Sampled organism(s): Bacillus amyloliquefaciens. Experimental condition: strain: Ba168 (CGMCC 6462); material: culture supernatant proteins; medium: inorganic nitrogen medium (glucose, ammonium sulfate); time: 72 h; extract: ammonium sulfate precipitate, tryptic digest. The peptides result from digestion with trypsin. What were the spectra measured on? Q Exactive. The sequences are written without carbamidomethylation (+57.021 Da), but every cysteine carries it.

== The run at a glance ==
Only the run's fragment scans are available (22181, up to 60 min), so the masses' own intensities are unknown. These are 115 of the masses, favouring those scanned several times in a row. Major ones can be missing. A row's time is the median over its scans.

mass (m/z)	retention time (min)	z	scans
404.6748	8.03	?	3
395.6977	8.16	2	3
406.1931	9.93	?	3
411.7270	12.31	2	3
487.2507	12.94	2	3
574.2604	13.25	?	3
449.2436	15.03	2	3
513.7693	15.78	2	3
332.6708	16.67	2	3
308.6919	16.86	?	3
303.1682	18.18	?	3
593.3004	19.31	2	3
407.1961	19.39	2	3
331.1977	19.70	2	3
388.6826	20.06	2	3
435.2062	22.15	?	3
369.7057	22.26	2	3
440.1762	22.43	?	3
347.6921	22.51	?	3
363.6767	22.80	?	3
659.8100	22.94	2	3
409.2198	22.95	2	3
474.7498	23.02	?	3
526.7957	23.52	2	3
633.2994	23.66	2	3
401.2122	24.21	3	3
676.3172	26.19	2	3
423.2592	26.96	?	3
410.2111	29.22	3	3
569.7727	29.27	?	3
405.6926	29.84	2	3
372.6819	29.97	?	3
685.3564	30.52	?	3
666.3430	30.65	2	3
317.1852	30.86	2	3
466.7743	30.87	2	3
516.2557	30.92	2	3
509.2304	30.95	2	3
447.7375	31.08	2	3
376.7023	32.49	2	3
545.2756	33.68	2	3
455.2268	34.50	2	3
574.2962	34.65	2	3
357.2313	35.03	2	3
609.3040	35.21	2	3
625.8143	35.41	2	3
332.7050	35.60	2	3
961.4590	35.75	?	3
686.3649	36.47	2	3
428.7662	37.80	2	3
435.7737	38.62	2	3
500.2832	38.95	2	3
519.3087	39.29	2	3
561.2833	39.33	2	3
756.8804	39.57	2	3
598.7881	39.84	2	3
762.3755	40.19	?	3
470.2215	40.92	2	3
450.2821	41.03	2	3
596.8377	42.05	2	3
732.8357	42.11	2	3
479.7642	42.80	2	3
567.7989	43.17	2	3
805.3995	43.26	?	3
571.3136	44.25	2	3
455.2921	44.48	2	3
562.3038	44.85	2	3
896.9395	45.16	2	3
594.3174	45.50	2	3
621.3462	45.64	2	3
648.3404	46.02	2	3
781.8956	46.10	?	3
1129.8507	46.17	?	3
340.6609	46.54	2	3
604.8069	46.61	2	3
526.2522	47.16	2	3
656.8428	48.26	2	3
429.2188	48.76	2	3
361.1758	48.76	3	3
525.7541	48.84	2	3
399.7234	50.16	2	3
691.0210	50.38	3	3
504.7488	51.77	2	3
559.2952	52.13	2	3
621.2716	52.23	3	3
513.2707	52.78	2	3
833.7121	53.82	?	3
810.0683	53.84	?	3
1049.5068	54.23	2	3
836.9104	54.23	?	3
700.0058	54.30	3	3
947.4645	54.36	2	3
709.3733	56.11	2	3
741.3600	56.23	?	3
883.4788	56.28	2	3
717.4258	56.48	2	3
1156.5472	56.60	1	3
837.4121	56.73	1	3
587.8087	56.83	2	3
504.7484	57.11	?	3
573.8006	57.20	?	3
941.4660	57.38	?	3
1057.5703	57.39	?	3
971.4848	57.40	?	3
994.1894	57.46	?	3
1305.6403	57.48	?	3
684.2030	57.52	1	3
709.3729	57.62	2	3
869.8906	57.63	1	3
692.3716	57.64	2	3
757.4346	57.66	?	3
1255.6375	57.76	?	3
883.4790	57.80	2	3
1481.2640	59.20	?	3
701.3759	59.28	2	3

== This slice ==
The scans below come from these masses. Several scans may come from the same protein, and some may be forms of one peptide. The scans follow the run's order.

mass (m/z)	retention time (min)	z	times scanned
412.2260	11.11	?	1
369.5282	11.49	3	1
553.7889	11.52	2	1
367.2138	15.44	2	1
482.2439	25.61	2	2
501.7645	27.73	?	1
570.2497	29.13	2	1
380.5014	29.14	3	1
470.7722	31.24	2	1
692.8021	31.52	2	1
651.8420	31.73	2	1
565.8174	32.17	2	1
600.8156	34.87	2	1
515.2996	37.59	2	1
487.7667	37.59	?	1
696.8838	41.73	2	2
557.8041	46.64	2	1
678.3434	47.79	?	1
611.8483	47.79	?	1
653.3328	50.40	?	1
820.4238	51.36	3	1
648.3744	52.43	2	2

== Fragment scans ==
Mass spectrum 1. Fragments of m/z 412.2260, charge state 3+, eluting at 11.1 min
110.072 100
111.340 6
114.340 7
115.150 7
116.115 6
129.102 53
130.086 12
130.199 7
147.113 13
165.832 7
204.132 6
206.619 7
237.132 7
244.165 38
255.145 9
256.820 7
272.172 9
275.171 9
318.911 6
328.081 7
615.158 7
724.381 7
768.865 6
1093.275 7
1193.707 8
What each peak is: 110.072 [H immonium]; 129.102 [y1-H2O]; 147.113 [y1]; 130.086 [y1-NH3]; 255.145 [b5²⁺]; 275.171 [y3]; 206.619 [y4²⁺]; 237.132 [int. VH]; 204.132 [y2]
Sequences that fit: {"KVHSGNTVHAGK": "99%"}
Protein: UVR domain-containing protein (BKP66_18750, A0AAP7N4L9)

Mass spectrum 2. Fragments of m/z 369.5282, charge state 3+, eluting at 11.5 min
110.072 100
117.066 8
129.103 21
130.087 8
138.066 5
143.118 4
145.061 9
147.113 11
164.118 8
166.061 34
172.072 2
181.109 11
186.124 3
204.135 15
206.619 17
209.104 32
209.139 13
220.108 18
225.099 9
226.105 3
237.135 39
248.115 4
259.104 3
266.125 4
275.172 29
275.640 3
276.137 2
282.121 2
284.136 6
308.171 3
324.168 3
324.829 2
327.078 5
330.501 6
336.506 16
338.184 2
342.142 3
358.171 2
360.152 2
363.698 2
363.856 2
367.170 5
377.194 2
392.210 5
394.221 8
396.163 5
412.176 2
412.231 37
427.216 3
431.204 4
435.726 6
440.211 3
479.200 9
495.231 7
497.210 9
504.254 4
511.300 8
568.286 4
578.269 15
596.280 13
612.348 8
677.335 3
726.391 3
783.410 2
Compared with scan 1, the neutral mass is about 128.09 Da lighter. Shared peaks include scan 1's y1, y2, y3 and y4²⁺.
What each peak is: 110.072 [H immonium]; 237.135 [b2]; 412.231 [y4]; 209.104 [int. HA]; 275.172 [y3]; 129.103 [y1-H2O]; 206.619 [y4²⁺]; 336.506 [y10³⁺]; 204.135 [y2]; 578.269 [b6-H2O]; 209.139 [a2]; 596.280 [b6]; 181.109 [int. HA-CO]; 147.113 [y1]; 145.061 [int. SG]; 225.099 [int. HS]; 511.300 [y5]; 394.221 [y4-H2O]; 612.348 [y6]; 130.087 [y1-NH3]; 117.066 [int. SG-CO]; 495.231 [b5]; 435.726 [y9²⁺]; 396.163 [int. HSGN]; 392.210 [y8²⁺]; 266.125 [int. HAG]; 568.286 [a6]; 504.254 [y10²⁺]; 427.216 [y9-NH3²⁺]; 186.124 [y2-H2O]; 677.335 [b7-H2O]; 324.168 [b3]; 259.104 [int. SGN]; 726.391 [y7]; 308.171 [int. VHA]; 783.410 [y8]; 363.856 [precursor-NH3³⁺]; 282.121 [int. HSG]; 363.698 [y7²⁺]; 172.072 [int. GN]; 360.152 [int. SGNT]; 338.184 [int. TVH]
Sequences that fit: {"VHSGNTVHAGK": "99%"}
Protein: UVR domain-containing protein (BKP66_18750, A0AAP7N4L9)

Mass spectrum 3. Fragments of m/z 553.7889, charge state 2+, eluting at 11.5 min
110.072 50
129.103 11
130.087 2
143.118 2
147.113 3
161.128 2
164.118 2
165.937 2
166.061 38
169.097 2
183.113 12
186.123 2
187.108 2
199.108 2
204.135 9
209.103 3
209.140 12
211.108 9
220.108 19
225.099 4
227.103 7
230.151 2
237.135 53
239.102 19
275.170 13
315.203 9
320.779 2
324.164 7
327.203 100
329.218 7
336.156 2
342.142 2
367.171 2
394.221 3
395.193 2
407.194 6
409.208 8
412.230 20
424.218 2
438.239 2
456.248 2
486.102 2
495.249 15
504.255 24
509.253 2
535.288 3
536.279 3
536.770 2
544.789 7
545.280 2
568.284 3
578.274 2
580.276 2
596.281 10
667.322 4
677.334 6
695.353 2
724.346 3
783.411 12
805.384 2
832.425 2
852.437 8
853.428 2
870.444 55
The same neutral mass as scan 2, at another charge and at about the same time. Shared peaks include that scan's b3, b6, y1, y2, y3, y4, y8 and y10²⁺.
What each peak is: 870.444 [y9]; 237.135 [b2]; 110.072 [H immonium]; 504.255 [y10²⁺]; 412.230 [y4]; 495.249 [y10-H2O²⁺]; 275.170 [y3]; 209.140 [a2]; 783.411 [y8]; 129.103 [y1-H2O]; 596.281 [b6]; 204.135 [y2]; 852.437 [y9-H2O]; 324.164 [b3]; 544.789 [precursor-H2O²⁺]; 677.334 [b7-H2O]; 225.099 [int. HS]; 568.284 [a6]; 147.113 [y1]; 209.103 [int. HA]; 394.221 [y4-H2O]; 578.274 [b6-H2O]; 695.353 [b7]; 130.087 [y1-NH3]; 187.108 [y2-NH3]; 186.123 [y2-H2O]; 545.280 [precursor-NH3²⁺]
Sequences that fit: {"VHSGNTVHAGK": "99%"}
Protein: UVR domain-containing protein (BKP66_18750, A0AAP7N4L9)

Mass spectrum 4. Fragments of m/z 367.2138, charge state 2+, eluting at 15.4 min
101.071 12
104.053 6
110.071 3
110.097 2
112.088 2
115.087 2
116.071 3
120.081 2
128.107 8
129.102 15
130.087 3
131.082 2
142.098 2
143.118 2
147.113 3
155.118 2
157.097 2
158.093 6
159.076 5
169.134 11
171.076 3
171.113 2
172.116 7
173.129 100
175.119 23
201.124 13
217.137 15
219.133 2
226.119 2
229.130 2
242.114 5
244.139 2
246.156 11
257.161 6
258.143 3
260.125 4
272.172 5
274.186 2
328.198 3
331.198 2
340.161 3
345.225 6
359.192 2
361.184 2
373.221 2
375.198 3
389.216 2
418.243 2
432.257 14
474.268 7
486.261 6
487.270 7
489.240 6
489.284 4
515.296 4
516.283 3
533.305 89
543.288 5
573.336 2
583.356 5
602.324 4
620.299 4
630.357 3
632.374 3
What each peak is: 173.129 [a2]; 533.305 [y5]; 175.119 [y1]; 432.257 [y4]; 201.124 [b2]; 257.161 [y2-NH3]; 345.225 [y3]; 158.093 [y1-NH3]; 242.114 [int. TSA-H2O]; 159.076 [int. SA]; 260.125 [int. TSA]; 515.296 [y5-H2O]; 632.374 [y6]; 328.198 [y3-NH3]; 516.283 [y5-NH3]; 258.143 [int. SAV]; 274.186 [y2]; 112.088 [R-NH3 immonium]; 171.113 [int. AV]; 143.118 [int. AV-CO]; 359.192 [int. VTSA]; 131.082 [int. SA-CO]
Sequences that fit: {"TVTSAVR": "99%"}
Protein: GTP cyclohydrolase 1 (folE, A0AAP3YB13)

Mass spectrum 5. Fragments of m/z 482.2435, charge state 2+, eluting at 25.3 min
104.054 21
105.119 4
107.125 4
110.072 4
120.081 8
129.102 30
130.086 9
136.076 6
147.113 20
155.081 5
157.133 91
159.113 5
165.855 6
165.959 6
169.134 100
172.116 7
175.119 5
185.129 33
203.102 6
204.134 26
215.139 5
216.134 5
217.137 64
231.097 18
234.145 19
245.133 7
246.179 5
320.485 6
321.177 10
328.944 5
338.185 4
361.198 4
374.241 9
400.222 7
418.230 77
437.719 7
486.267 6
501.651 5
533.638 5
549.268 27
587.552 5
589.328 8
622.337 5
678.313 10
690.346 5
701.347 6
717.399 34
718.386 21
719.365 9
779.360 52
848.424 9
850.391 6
What each peak is: 157.133 [a2]; 418.230 [y4]; 779.360 [y7]; 185.129 [b2]; 129.102 [y1-H2O]; 549.268 [y5]; 104.054 [M immonium]; 147.113 [y1]; 234.145 [y2]; 231.097 [int. TE]; 321.177 [y3]; 678.313 [y6]; 130.086 [y1-NH3]; 437.719 [y8-H2O²⁺]; 400.222 [y4-H2O]; 203.102 [int. TE-CO]; 216.134 [y2-H2O]; 215.139 [int. LT]
Sequences that fit: {"ALTEMPSSK": "99%"}
Protein: Glycoside hydrolase family 18 protein (PV946_20730, A0AAP3YJ64)

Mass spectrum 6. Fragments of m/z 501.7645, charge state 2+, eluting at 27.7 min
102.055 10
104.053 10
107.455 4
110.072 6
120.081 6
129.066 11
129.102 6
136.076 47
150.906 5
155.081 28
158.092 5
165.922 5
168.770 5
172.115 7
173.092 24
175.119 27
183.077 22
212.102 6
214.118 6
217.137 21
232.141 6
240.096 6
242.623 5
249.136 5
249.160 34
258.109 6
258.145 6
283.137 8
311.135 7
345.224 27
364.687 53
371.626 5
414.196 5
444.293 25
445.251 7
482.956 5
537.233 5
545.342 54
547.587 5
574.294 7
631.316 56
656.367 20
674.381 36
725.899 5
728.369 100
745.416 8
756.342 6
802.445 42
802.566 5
What each peak is: 545.342 [y5]; 802.445 [y8]; 674.381 [y6]; 175.119 [y1]; 345.224 [y3]; 444.293 [y4]; 173.092 [a2]; 183.077 [b2-H2O]; 656.367 [y6-H2O]; 102.055 [a1]; 745.416 [y7]; 311.135 [b4-H2O]; 258.109 [b3]; 258.145 [int. TVG]; 240.096 [b3-H2O]; 158.092 [y1-NH3]
Sequences that fit: {"EAGAETVGLR": "99%"}
Protein: Iron-sulfur cluster carrier protein (PV946_20360, A0AAP4DK69)

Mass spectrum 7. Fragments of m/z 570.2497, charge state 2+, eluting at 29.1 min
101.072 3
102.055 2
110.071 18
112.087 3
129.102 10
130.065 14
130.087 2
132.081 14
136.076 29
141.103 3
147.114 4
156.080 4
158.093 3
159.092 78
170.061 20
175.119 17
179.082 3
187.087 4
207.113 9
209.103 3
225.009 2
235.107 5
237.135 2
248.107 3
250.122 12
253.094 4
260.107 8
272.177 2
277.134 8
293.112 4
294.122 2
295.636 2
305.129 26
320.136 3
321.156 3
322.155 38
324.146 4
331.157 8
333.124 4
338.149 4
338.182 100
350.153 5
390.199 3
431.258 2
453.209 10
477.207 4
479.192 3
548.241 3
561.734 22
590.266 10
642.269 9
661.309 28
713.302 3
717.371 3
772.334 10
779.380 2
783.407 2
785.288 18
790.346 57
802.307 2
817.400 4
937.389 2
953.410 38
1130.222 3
What each peak is: 338.182 [y2]; 159.092 [W immonium]; 790.346 [y6]; 953.410 [y7]; 322.155 [a2]; 136.076 [Y immonium]; 661.309 [y5]; 561.734 [precursor-NH3²⁺]; 110.071 [H immonium]; 175.119 [y1]; 772.334 [y6-H2O]; 590.266 [y4]; 453.209 [y3]; 331.157 [y5²⁺]; 350.153 [b2]; 477.207 [y7²⁺]; 293.112 [int. YE]; 253.094 [int. HD]; 321.156 [y2-NH3]; 209.103 [int. AH]; 158.093 [y1-NH3]; 479.192 [b3]; 112.087 [R-NH3 immonium]; 295.636 [y4²⁺]; 802.307 [b6]; 102.055 [E immonium]
Sequences that fit: {"WYEAHDYR": "99%"}
Protein: Glycoside hydrolase family 18 protein (PV946_20730, A0AAP3YJ64)

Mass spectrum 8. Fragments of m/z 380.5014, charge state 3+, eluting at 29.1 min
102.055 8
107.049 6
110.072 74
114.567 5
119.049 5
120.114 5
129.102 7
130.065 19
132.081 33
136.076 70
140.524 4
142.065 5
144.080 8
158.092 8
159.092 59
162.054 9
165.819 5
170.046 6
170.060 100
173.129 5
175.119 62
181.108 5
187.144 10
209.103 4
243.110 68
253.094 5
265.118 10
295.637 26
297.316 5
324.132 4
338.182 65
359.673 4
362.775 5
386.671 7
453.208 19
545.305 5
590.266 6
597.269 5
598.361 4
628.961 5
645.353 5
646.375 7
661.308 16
The same neutral mass as scan 7, at another charge and at about the same time. Recurring here: that scan's y1, y2, y3, y4, y4²⁺ and y5.
What each peak is: 110.072 [H immonium]; 136.076 [Y immonium]; 338.182 [y2]; 175.119 [y1]; 159.092 [W immonium]; 295.637 [y4²⁺]; 453.208 [y3]; 661.308 [y5]; 102.055 [E immonium]; 158.092 [y1-NH3]; 386.671 [y6-H2O²⁺]; 590.266 [y4]; 253.094 [int. HD]; 181.108 [int. AH-CO]; 324.132 [int. AHD]; 209.103 [int. AH]
Sequences that fit: {"WYEAHDYR": "99%"}
Protein: Glycoside hydrolase family 18 protein (PV946_20730, A0AAP3YJ64)

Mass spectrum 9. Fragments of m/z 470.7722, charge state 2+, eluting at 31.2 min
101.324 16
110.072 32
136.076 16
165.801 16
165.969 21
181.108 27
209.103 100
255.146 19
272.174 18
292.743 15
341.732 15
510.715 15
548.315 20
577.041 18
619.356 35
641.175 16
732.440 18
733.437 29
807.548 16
What each peak is: 209.103 [b2]; 619.356 [y5]; 110.072 [H immonium]; 181.108 [a2]; 548.315 [y4]; 255.146 [y2-NH3]; 732.440 [y6]; 272.174 [y2]; 136.076 [Y immonium]
Sequences that fit: {"AHIAYIPR": "99%"}
Protein: GTP cyclohydrolase 1 (folE, A0AAP3YB13)

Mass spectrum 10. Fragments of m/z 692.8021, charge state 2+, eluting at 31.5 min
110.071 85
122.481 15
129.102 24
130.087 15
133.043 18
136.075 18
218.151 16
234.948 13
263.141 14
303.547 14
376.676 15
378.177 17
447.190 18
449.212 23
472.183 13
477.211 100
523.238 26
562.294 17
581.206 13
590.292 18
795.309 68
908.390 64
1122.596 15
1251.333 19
What each peak is: 477.211 [b4]; 110.071 [H immonium]; 795.309 [y6]; 908.390 [y7]; 523.238 [y8²⁺]; 129.102 [y1-H2O]; 449.212 [a4]; 590.292 [b5]; 133.043 [C(cam) immonium]; 378.177 [y3]; 562.294 [a5]; 218.151 [y2]; 130.087 [y1-NH3]
Sequences that fit: {"[Gln->pyro-Glu]-QEVHICEQCAK": "99%"}
Protein: UVR domain-containing protein (BKP66_18750, A0AAP7N4L9)

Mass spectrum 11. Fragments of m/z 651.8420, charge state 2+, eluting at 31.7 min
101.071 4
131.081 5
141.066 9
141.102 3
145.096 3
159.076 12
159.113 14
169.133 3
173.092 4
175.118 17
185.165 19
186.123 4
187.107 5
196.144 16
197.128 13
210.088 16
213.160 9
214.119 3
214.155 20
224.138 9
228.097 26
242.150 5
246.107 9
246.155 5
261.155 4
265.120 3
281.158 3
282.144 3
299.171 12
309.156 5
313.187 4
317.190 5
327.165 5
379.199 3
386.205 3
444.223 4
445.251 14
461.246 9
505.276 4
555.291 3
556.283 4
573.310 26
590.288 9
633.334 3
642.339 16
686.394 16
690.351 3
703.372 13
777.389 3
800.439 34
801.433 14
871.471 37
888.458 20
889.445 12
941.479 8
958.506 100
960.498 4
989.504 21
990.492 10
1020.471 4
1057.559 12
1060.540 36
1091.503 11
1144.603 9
What each peak is: 958.506 [y9]; 871.471 [y8]; 800.439 [y7]; 228.097 [b3-H2O]; 573.310 [y5]; 214.155 [int. LQ-CO]; 175.118 [y1]; 686.394 [y6]; 445.251 [y4]; 159.113 [int. SV-CO]; 159.076 [b2]; 299.171 [int. ANL]; 141.066 [b2-H2O]; 246.107 [b3]; 1144.603 [y11]; 941.479 [y9-NH3]; 187.107 [int. SV]; 317.190 [y3]; 242.150 [int. LQ]; 327.165 [b4-H2O]; 246.155 [y2]; 131.081 [a2]; 101.071 [Q immonium]; 556.283 [y5-NH3]; 386.205 [int. SANL]
Sequences that fit: {"GTSVSANLQQAAR": "99%"}
Protein: Glycoside hydrolase family 18 protein (PV946_20730, A0AAP3YJ64)

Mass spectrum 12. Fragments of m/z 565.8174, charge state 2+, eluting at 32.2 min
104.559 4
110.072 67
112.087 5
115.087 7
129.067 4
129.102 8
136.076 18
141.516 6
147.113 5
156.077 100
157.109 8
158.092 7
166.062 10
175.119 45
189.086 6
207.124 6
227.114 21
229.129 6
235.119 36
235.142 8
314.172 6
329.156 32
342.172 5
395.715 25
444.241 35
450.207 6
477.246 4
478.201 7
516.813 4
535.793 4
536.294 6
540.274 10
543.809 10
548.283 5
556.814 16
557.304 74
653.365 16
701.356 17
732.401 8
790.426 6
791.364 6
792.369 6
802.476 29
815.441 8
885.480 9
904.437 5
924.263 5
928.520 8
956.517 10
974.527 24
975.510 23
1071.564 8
What each peak is: 557.304 [precursor-NH3²⁺]; 175.119 [y1]; 329.156 [b3]; 802.476 [y8]; 974.527 [y10]; 701.356 [b7]; 556.814 [precursor-H2O²⁺]; 956.517 [b10]; 885.480 [b9]; 928.520 [a10]; 157.109 [y1-H2O]; 158.092 [y1-NH3]; 229.129 [y2-NH3]; 112.087 [R-NH3 immonium]
Sequences that fit: {"RGDTLSAIAAR": "85%"}
Protein: Glycoside hydrolase family 18 protein (PV946_20730, A0AAP3YJ64)

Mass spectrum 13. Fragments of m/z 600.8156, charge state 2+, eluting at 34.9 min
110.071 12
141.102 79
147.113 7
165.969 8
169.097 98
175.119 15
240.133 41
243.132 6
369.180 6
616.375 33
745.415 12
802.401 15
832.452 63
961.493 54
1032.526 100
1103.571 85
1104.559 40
What each peak is: 1032.526 [y9]; 169.097 [b2]; 1103.571 [y10]; 141.102 [a2]; 832.452 [y7]; 961.493 [y8]; 240.133 [b3]; 616.375 [y5]; 175.119 [y1]; 745.415 [y6]; 369.180 [b4]
Sequences that fit: {"PAAESETLLNR": "99%"}
Protein: Iron-sulfur cluster carrier protein (PV946_20360, A0AAP4DK69)

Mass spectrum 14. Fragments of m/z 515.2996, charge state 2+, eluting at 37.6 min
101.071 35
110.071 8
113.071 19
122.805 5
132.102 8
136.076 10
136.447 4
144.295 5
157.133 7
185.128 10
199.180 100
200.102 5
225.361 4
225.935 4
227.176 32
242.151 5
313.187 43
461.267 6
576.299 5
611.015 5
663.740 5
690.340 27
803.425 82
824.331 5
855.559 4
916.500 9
What each peak is: 199.180 [a2]; 803.425 [y7]; 227.176 [b2]; 690.340 [y6]; 916.500 [y8]; 461.267 [y4]; 576.299 [y5]
Sequences that fit: {"LILNDNTVK": "98%"}
Protein: Glycoside hydrolase family 18 protein (PV946_20730, A0AAP3YJ64)

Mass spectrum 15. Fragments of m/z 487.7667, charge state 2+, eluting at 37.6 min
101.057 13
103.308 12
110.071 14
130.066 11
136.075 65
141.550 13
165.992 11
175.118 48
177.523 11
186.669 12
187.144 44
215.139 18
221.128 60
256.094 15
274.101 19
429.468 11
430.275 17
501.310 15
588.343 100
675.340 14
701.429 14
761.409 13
What each peak is: 588.343 [y6]; 175.118 [y1]; 187.144 [int. TL-CO]; 274.101 [b3]; 215.139 [int. TL]; 430.275 [y4]; 501.310 [y5]; 256.094 [b3-H2O]; 701.429 [y7]
Sequences that fit: {"GDTLSAIAAR": "99%"}
Protein: Glycoside hydrolase family 18 protein (PV946_20730, A0AAP3YJ64)

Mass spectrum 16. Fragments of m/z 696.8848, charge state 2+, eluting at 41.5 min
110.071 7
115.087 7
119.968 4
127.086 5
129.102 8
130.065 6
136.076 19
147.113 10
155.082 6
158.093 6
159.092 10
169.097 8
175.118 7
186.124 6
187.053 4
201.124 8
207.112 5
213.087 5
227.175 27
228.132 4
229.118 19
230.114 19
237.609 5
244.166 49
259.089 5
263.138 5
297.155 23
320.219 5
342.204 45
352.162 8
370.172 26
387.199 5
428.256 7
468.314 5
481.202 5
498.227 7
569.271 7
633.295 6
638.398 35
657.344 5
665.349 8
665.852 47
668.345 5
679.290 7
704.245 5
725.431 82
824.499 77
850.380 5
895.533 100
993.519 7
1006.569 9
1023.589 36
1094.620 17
What each peak is: 895.533 [y9]; 725.431 [y7]; 824.499 [y8]; 1023.589 [y10]; 638.398 [y6]; 370.172 [b5]; 297.155 [int. PAQ]; 1094.620 [y11]; 1006.569 [y10-NH3]; 352.162 [b5-H2O]; 169.097 [int. PA]; 569.271 [b7]; 428.256 [y4]; 498.227 [b6]; 175.118 [y1]; 155.082 [int. GP]; 158.093 [y1-NH3]; 127.086 [int. GP-CO]; 481.202 [b6-NH3]; 668.345 [b8]
Sequences that fit: {"SGGPAQAVSPIGPVR": "99%"}
Protein: Glycoside hydrolase family 18 protein (PV946_20730, A0AAP3YJ64)

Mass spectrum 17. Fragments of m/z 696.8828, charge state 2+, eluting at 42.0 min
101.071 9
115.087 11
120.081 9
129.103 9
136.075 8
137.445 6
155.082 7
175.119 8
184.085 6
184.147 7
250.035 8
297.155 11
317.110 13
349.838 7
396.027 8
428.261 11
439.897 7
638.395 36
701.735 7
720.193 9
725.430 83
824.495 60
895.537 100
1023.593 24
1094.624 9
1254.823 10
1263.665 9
Same precursor as scan 16. The peaks in common include scan 16's y1, y4, y6, y7, y8, y9, y10 and y11.
What each peak is: 895.537 [y9]; 725.430 [y7]; 824.495 [y8]; 638.395 [y6]; 1023.593 [y10]; 297.155 [int. PAQ]; 428.261 [y4]; 1094.624 [y11]; 101.071 [Q immonium]; 175.119 [y1]; 155.082 [int. GP]
Sequences that fit: {"SGGPAQAVSPIGPVR": "99%"}
Protein: Glycoside hydrolase family 18 protein (PV946_20730, A0AAP3YJ64)

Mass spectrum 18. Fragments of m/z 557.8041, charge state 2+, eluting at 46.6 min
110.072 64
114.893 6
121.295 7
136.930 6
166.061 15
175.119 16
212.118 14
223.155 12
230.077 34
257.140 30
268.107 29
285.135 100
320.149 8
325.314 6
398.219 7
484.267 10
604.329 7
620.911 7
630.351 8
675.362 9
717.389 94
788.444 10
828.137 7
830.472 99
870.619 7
What each peak is: 285.135 [b2]; 830.472 [y8]; 717.389 [y7]; 110.072 [H immonium]; 257.140 [a2]; 175.119 [y1]; 484.267 [y9²⁺]; 630.351 [y6]; 398.219 [b3]
Sequences that fit: {"FHISAAELAR": "99%"}
Protein: Glycoside hydrolase family 18 protein (PV946_20730, A0AAP3YJ64)

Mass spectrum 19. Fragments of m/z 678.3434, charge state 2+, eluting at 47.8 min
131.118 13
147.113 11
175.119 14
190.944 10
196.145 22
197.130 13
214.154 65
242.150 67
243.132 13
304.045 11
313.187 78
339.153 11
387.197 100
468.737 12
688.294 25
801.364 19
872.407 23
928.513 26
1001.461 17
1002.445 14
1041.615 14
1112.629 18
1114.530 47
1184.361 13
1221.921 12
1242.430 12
What each peak is: 387.197 [y3]; 242.150 [b2]; 214.154 [a2]; 1114.530 [y10]; 688.294 [y6]; 872.407 [y8]; 801.364 [y7]; 1001.461 [y9]; 175.119 [y1]; 243.132 [int. LE]
Sequences that fit: {"QILEAIGEDPDR": "99%"}
Protein: GTP cyclohydrolase 1 (folE, A0AAP3YB13)

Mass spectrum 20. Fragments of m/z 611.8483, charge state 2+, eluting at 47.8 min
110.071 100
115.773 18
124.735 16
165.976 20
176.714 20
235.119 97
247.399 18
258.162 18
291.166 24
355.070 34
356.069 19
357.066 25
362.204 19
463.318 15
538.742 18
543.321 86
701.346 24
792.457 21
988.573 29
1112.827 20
What each peak is: 110.071 [H immonium]; 235.119 [b2]; 543.321 [y11²⁺]; 988.573 [y10]; 291.166 [y3]; 792.457 [y8]; 362.204 [y4]
Sequences that fit: {"HPPVFLAVASGK": "90%"}
Protein: Iron-sulfur cluster carrier protein (PV946_20360, A0AAP4DK69)

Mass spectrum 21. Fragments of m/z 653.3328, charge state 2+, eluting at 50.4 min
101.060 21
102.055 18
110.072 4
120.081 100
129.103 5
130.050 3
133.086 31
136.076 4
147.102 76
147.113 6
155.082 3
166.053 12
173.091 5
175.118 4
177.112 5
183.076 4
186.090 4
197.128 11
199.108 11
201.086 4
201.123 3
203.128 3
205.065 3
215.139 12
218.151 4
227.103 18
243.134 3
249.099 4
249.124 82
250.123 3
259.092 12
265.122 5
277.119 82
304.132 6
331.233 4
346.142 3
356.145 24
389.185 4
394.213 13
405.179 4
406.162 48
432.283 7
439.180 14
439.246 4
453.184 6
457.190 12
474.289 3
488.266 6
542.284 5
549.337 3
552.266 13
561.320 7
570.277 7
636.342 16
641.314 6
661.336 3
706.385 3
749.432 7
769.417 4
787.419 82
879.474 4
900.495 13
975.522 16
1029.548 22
What each peak is: 120.081 [F immonium]; 249.124 [a2]; 277.119 [b2]; 787.419 [y7]; 406.162 [b3]; 356.145 [int. PEE]; 1029.548 [y9]; 227.103 [int. PE]; 102.055 [E immonium]; 394.213 [y7²⁺]; 900.495 [y8]; 457.190 [int. PEET]; 259.092 [int. EE]; 215.139 [int. TL]; 197.128 [int. TL-H2O]; 199.108 [int. PE-CO]; 561.320 [y5]; 570.277 [int. PEETL]; 432.283 [y4]; 147.113 [y1]; 641.314 [int. PEETLA]; 129.103 [y1-H2O]; 218.151 [y2]; 769.417 [y7-H2O]; 331.233 [y3]; 201.123 [y2-NH3]; 243.134 [int. EL]
Sequences that fit: {"FEELPEETLAK": "99%"}
Protein: Iron-sulfur cluster carrier protein (PV946_20360, A0AAP4DK69)

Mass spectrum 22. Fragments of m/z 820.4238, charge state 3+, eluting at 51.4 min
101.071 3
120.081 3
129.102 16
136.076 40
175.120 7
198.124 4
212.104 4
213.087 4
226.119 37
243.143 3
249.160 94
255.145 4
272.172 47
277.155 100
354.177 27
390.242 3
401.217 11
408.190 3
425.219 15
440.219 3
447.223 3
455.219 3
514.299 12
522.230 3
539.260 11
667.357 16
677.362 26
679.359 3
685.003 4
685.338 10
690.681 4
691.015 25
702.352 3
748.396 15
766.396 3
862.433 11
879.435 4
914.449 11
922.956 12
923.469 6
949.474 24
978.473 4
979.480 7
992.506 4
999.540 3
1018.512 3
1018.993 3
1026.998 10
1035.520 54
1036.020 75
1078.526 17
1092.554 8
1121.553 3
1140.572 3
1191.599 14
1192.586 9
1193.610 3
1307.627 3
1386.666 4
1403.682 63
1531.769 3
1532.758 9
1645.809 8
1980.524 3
What each peak is: 277.155 [b2]; 249.160 [a2]; 1036.020 [y18²⁺ iso1]; 1403.682 [y12]; 1035.520 [y18²⁺]; 272.172 [y2]; 136.076 [Y immonium]; 226.119 [int. PQ]; 354.177 [int. PQQ]; 677.362 [y5]; 949.474 [y8]; 1078.526 [y9]; 667.357 [int. PQQANK]; 748.396 [y6]; 1191.599 [y10]; 922.956 [y16²⁺]; 514.299 [y4]; 539.260 [int. PQQAN]; 862.433 [y7]; 401.217 [y3]; 914.449 [y16-NH3²⁺]; 1026.998 [y18-NH3²⁺]; 1645.809 [y14]; 175.120 [y1]; 978.473 [y17-NH3²⁺]; 198.124 [int. PQ-CO]; 213.087 [int. PD]; 690.681 [y18³⁺]; 1386.666 [y12-NH3]; 255.145 [y2-NH3]; 101.071 [Q immonium]; 766.396 [y13²⁺]; 1531.769 [y13]; 702.352 [y12²⁺]; 243.143 [int. NK]; 390.242 [b3]
Sequences that fit: {"LYIPQQANKPDIESNAYIEPR": "99%"}
Protein: Glycoside hydrolase family 18 protein (PV946_20730, A0AAP3YJ64)

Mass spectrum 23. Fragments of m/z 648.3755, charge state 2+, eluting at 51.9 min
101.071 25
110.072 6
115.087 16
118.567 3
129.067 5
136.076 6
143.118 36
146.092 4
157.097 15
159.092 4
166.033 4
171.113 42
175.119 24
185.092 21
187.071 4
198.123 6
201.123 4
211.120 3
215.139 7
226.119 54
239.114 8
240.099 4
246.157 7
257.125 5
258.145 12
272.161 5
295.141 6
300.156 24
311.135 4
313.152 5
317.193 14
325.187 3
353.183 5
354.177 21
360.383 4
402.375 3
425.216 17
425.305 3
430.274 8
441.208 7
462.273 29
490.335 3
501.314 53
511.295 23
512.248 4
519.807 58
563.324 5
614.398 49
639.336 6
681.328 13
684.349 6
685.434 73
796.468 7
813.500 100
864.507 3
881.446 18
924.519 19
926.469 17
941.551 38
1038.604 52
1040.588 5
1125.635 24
What each peak is: 813.500 [y8]; 685.434 [y7]; 519.807 [y10²⁺]; 226.119 [int. PQ]; 501.314 [y5]; 1038.604 [y10]; 614.398 [y6]; 171.113 [b2]; 941.551 [y9]; 143.118 [a2]; 101.071 [Q immonium]; 1125.635 [y11]; 175.119 [y1]; 511.295 [y10-NH3²⁺]; 185.092 [int. SP]; 354.177 [int. PQQ]; 924.519 [y9-NH3]; 425.216 [int. PQQA]; 157.097 [int. SP-CO]; 317.193 [y3]; 258.145 [b3]; 430.274 [y4]; 246.157 [y2]; 441.208 [int. SPQQ]; 796.468 [y8-NH3]; 295.141 [int. SPQ-H2O]; 198.123 [int. PQ-CO]; 257.125 [int. QQ]; 563.324 [y11²⁺]; 313.152 [int. SPQ]
Sequences that fit: {"AVSPQQAIALAAR": "99%"}
Protein: Glycoside hydrolase family 18 protein (PV946_20730, A0AAP3YJ64)

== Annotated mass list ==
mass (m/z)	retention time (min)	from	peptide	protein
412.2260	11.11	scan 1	KVHSGNTVHAGK	UVR domain-containing protein (A0AAP7N4L9)
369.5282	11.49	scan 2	VHSGNTVHAGK	UVR domain-containing protein (A0AAP7N4L9)
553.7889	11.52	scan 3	VHSGNTVHAGK	UVR domain-containing protein (A0AAP7N4L9)
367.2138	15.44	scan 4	TVTSAVR	folE
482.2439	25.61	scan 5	ALTEMPSSK	Glycoside hydrolase family 18 protein (A0AAP3YJ64)
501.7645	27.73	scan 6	EAGAETVGLR	Iron-sulfur cluster carrier protein (A0AAP4DK69)
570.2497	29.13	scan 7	WYEAHDYR	Glycoside hydrolase family 18 protein (A0AAP3YJ64)
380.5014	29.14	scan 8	WYEAHDYR	Glycoside hydrolase family 18 protein (A0AAP3YJ64)
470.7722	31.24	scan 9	AHIAYIPR	folE
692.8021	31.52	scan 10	[Gln->pyro-Glu]-QEVHICEQCAK	UVR domain-containing protein (A0AAP7N4L9)
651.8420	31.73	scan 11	GTSVSANLQQAAR	Glycoside hydrolase family 18 protein (A0AAP3YJ64)
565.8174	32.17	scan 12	RGDTLSAIAAR	Glycoside hydrolase family 18 protein (A0AAP3YJ64)
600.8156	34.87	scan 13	PAAESETLLNR	Iron-sulfur cluster carrier protein (A0AAP4DK69)
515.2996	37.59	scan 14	LILNDNTVK	Glycoside hydrolase family 18 protein (A0AAP3YJ64)
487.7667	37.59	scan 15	GDTLSAIAAR	Glycoside hydrolase family 18 protein (A0AAP3YJ64)
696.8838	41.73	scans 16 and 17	SGGPAQAVSPIGPVR	Glycoside hydrolase family 18 protein (A0AAP3YJ64)
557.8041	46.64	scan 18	FHISAAELAR	Glycoside hydrolase family 18 protein (A0AAP3YJ64)
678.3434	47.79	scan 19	QILEAIGEDPDR	folE
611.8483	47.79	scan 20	HPPVFLAVASGK	Iron-sulfur cluster carrier protein (A0AAP4DK69)
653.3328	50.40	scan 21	FEELPEETLAK	Iron-sulfur cluster carrier protein (A0AAP4DK69)
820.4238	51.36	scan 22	LYIPQQANKPDIESNAYIEPR	Glycoside hydrolase family 18 protein (A0AAP3YJ64)
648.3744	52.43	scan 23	AVSPQQAIALAAR	Glycoside hydrolase family 18 protein (A0AAP3YJ64)

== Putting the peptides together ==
- Scans 1, 2, 3 and 10: 3 peptides of UVR domain-containing protein (BKP66_18750, A0AAP7N4L9). These scans cover residues 24-34 and 116-127 of its 185 residues.
- Scans 4, 9 and 19: 3 peptides of GTP cyclohydrolase 1 (folE, A0AAP3YB13). These scans cover residues 15-26, 89-96 and 163-169 of its 190 residues.
- Scans 5, 7, 8, 11, 12, 14, 15, 16, 17, 18, 22 and 23: 10 peptides of Glycoside hydrolase family 18 protein (PV946_20730, A0AAP3YJ64). These scans cover residues 4-14, 64-73, 89-122, 182-190, 258-265, 284-298, 304-312 and 336-348 of its 427 residues.
- Scans 6, 13, 20 and 21: 4 peptides of Iron-sulfur cluster carrier protein (PV946_20360, A0AAP4DK69). These scans cover residues 68-88, 92-102 and 104-115 of its 350 residues.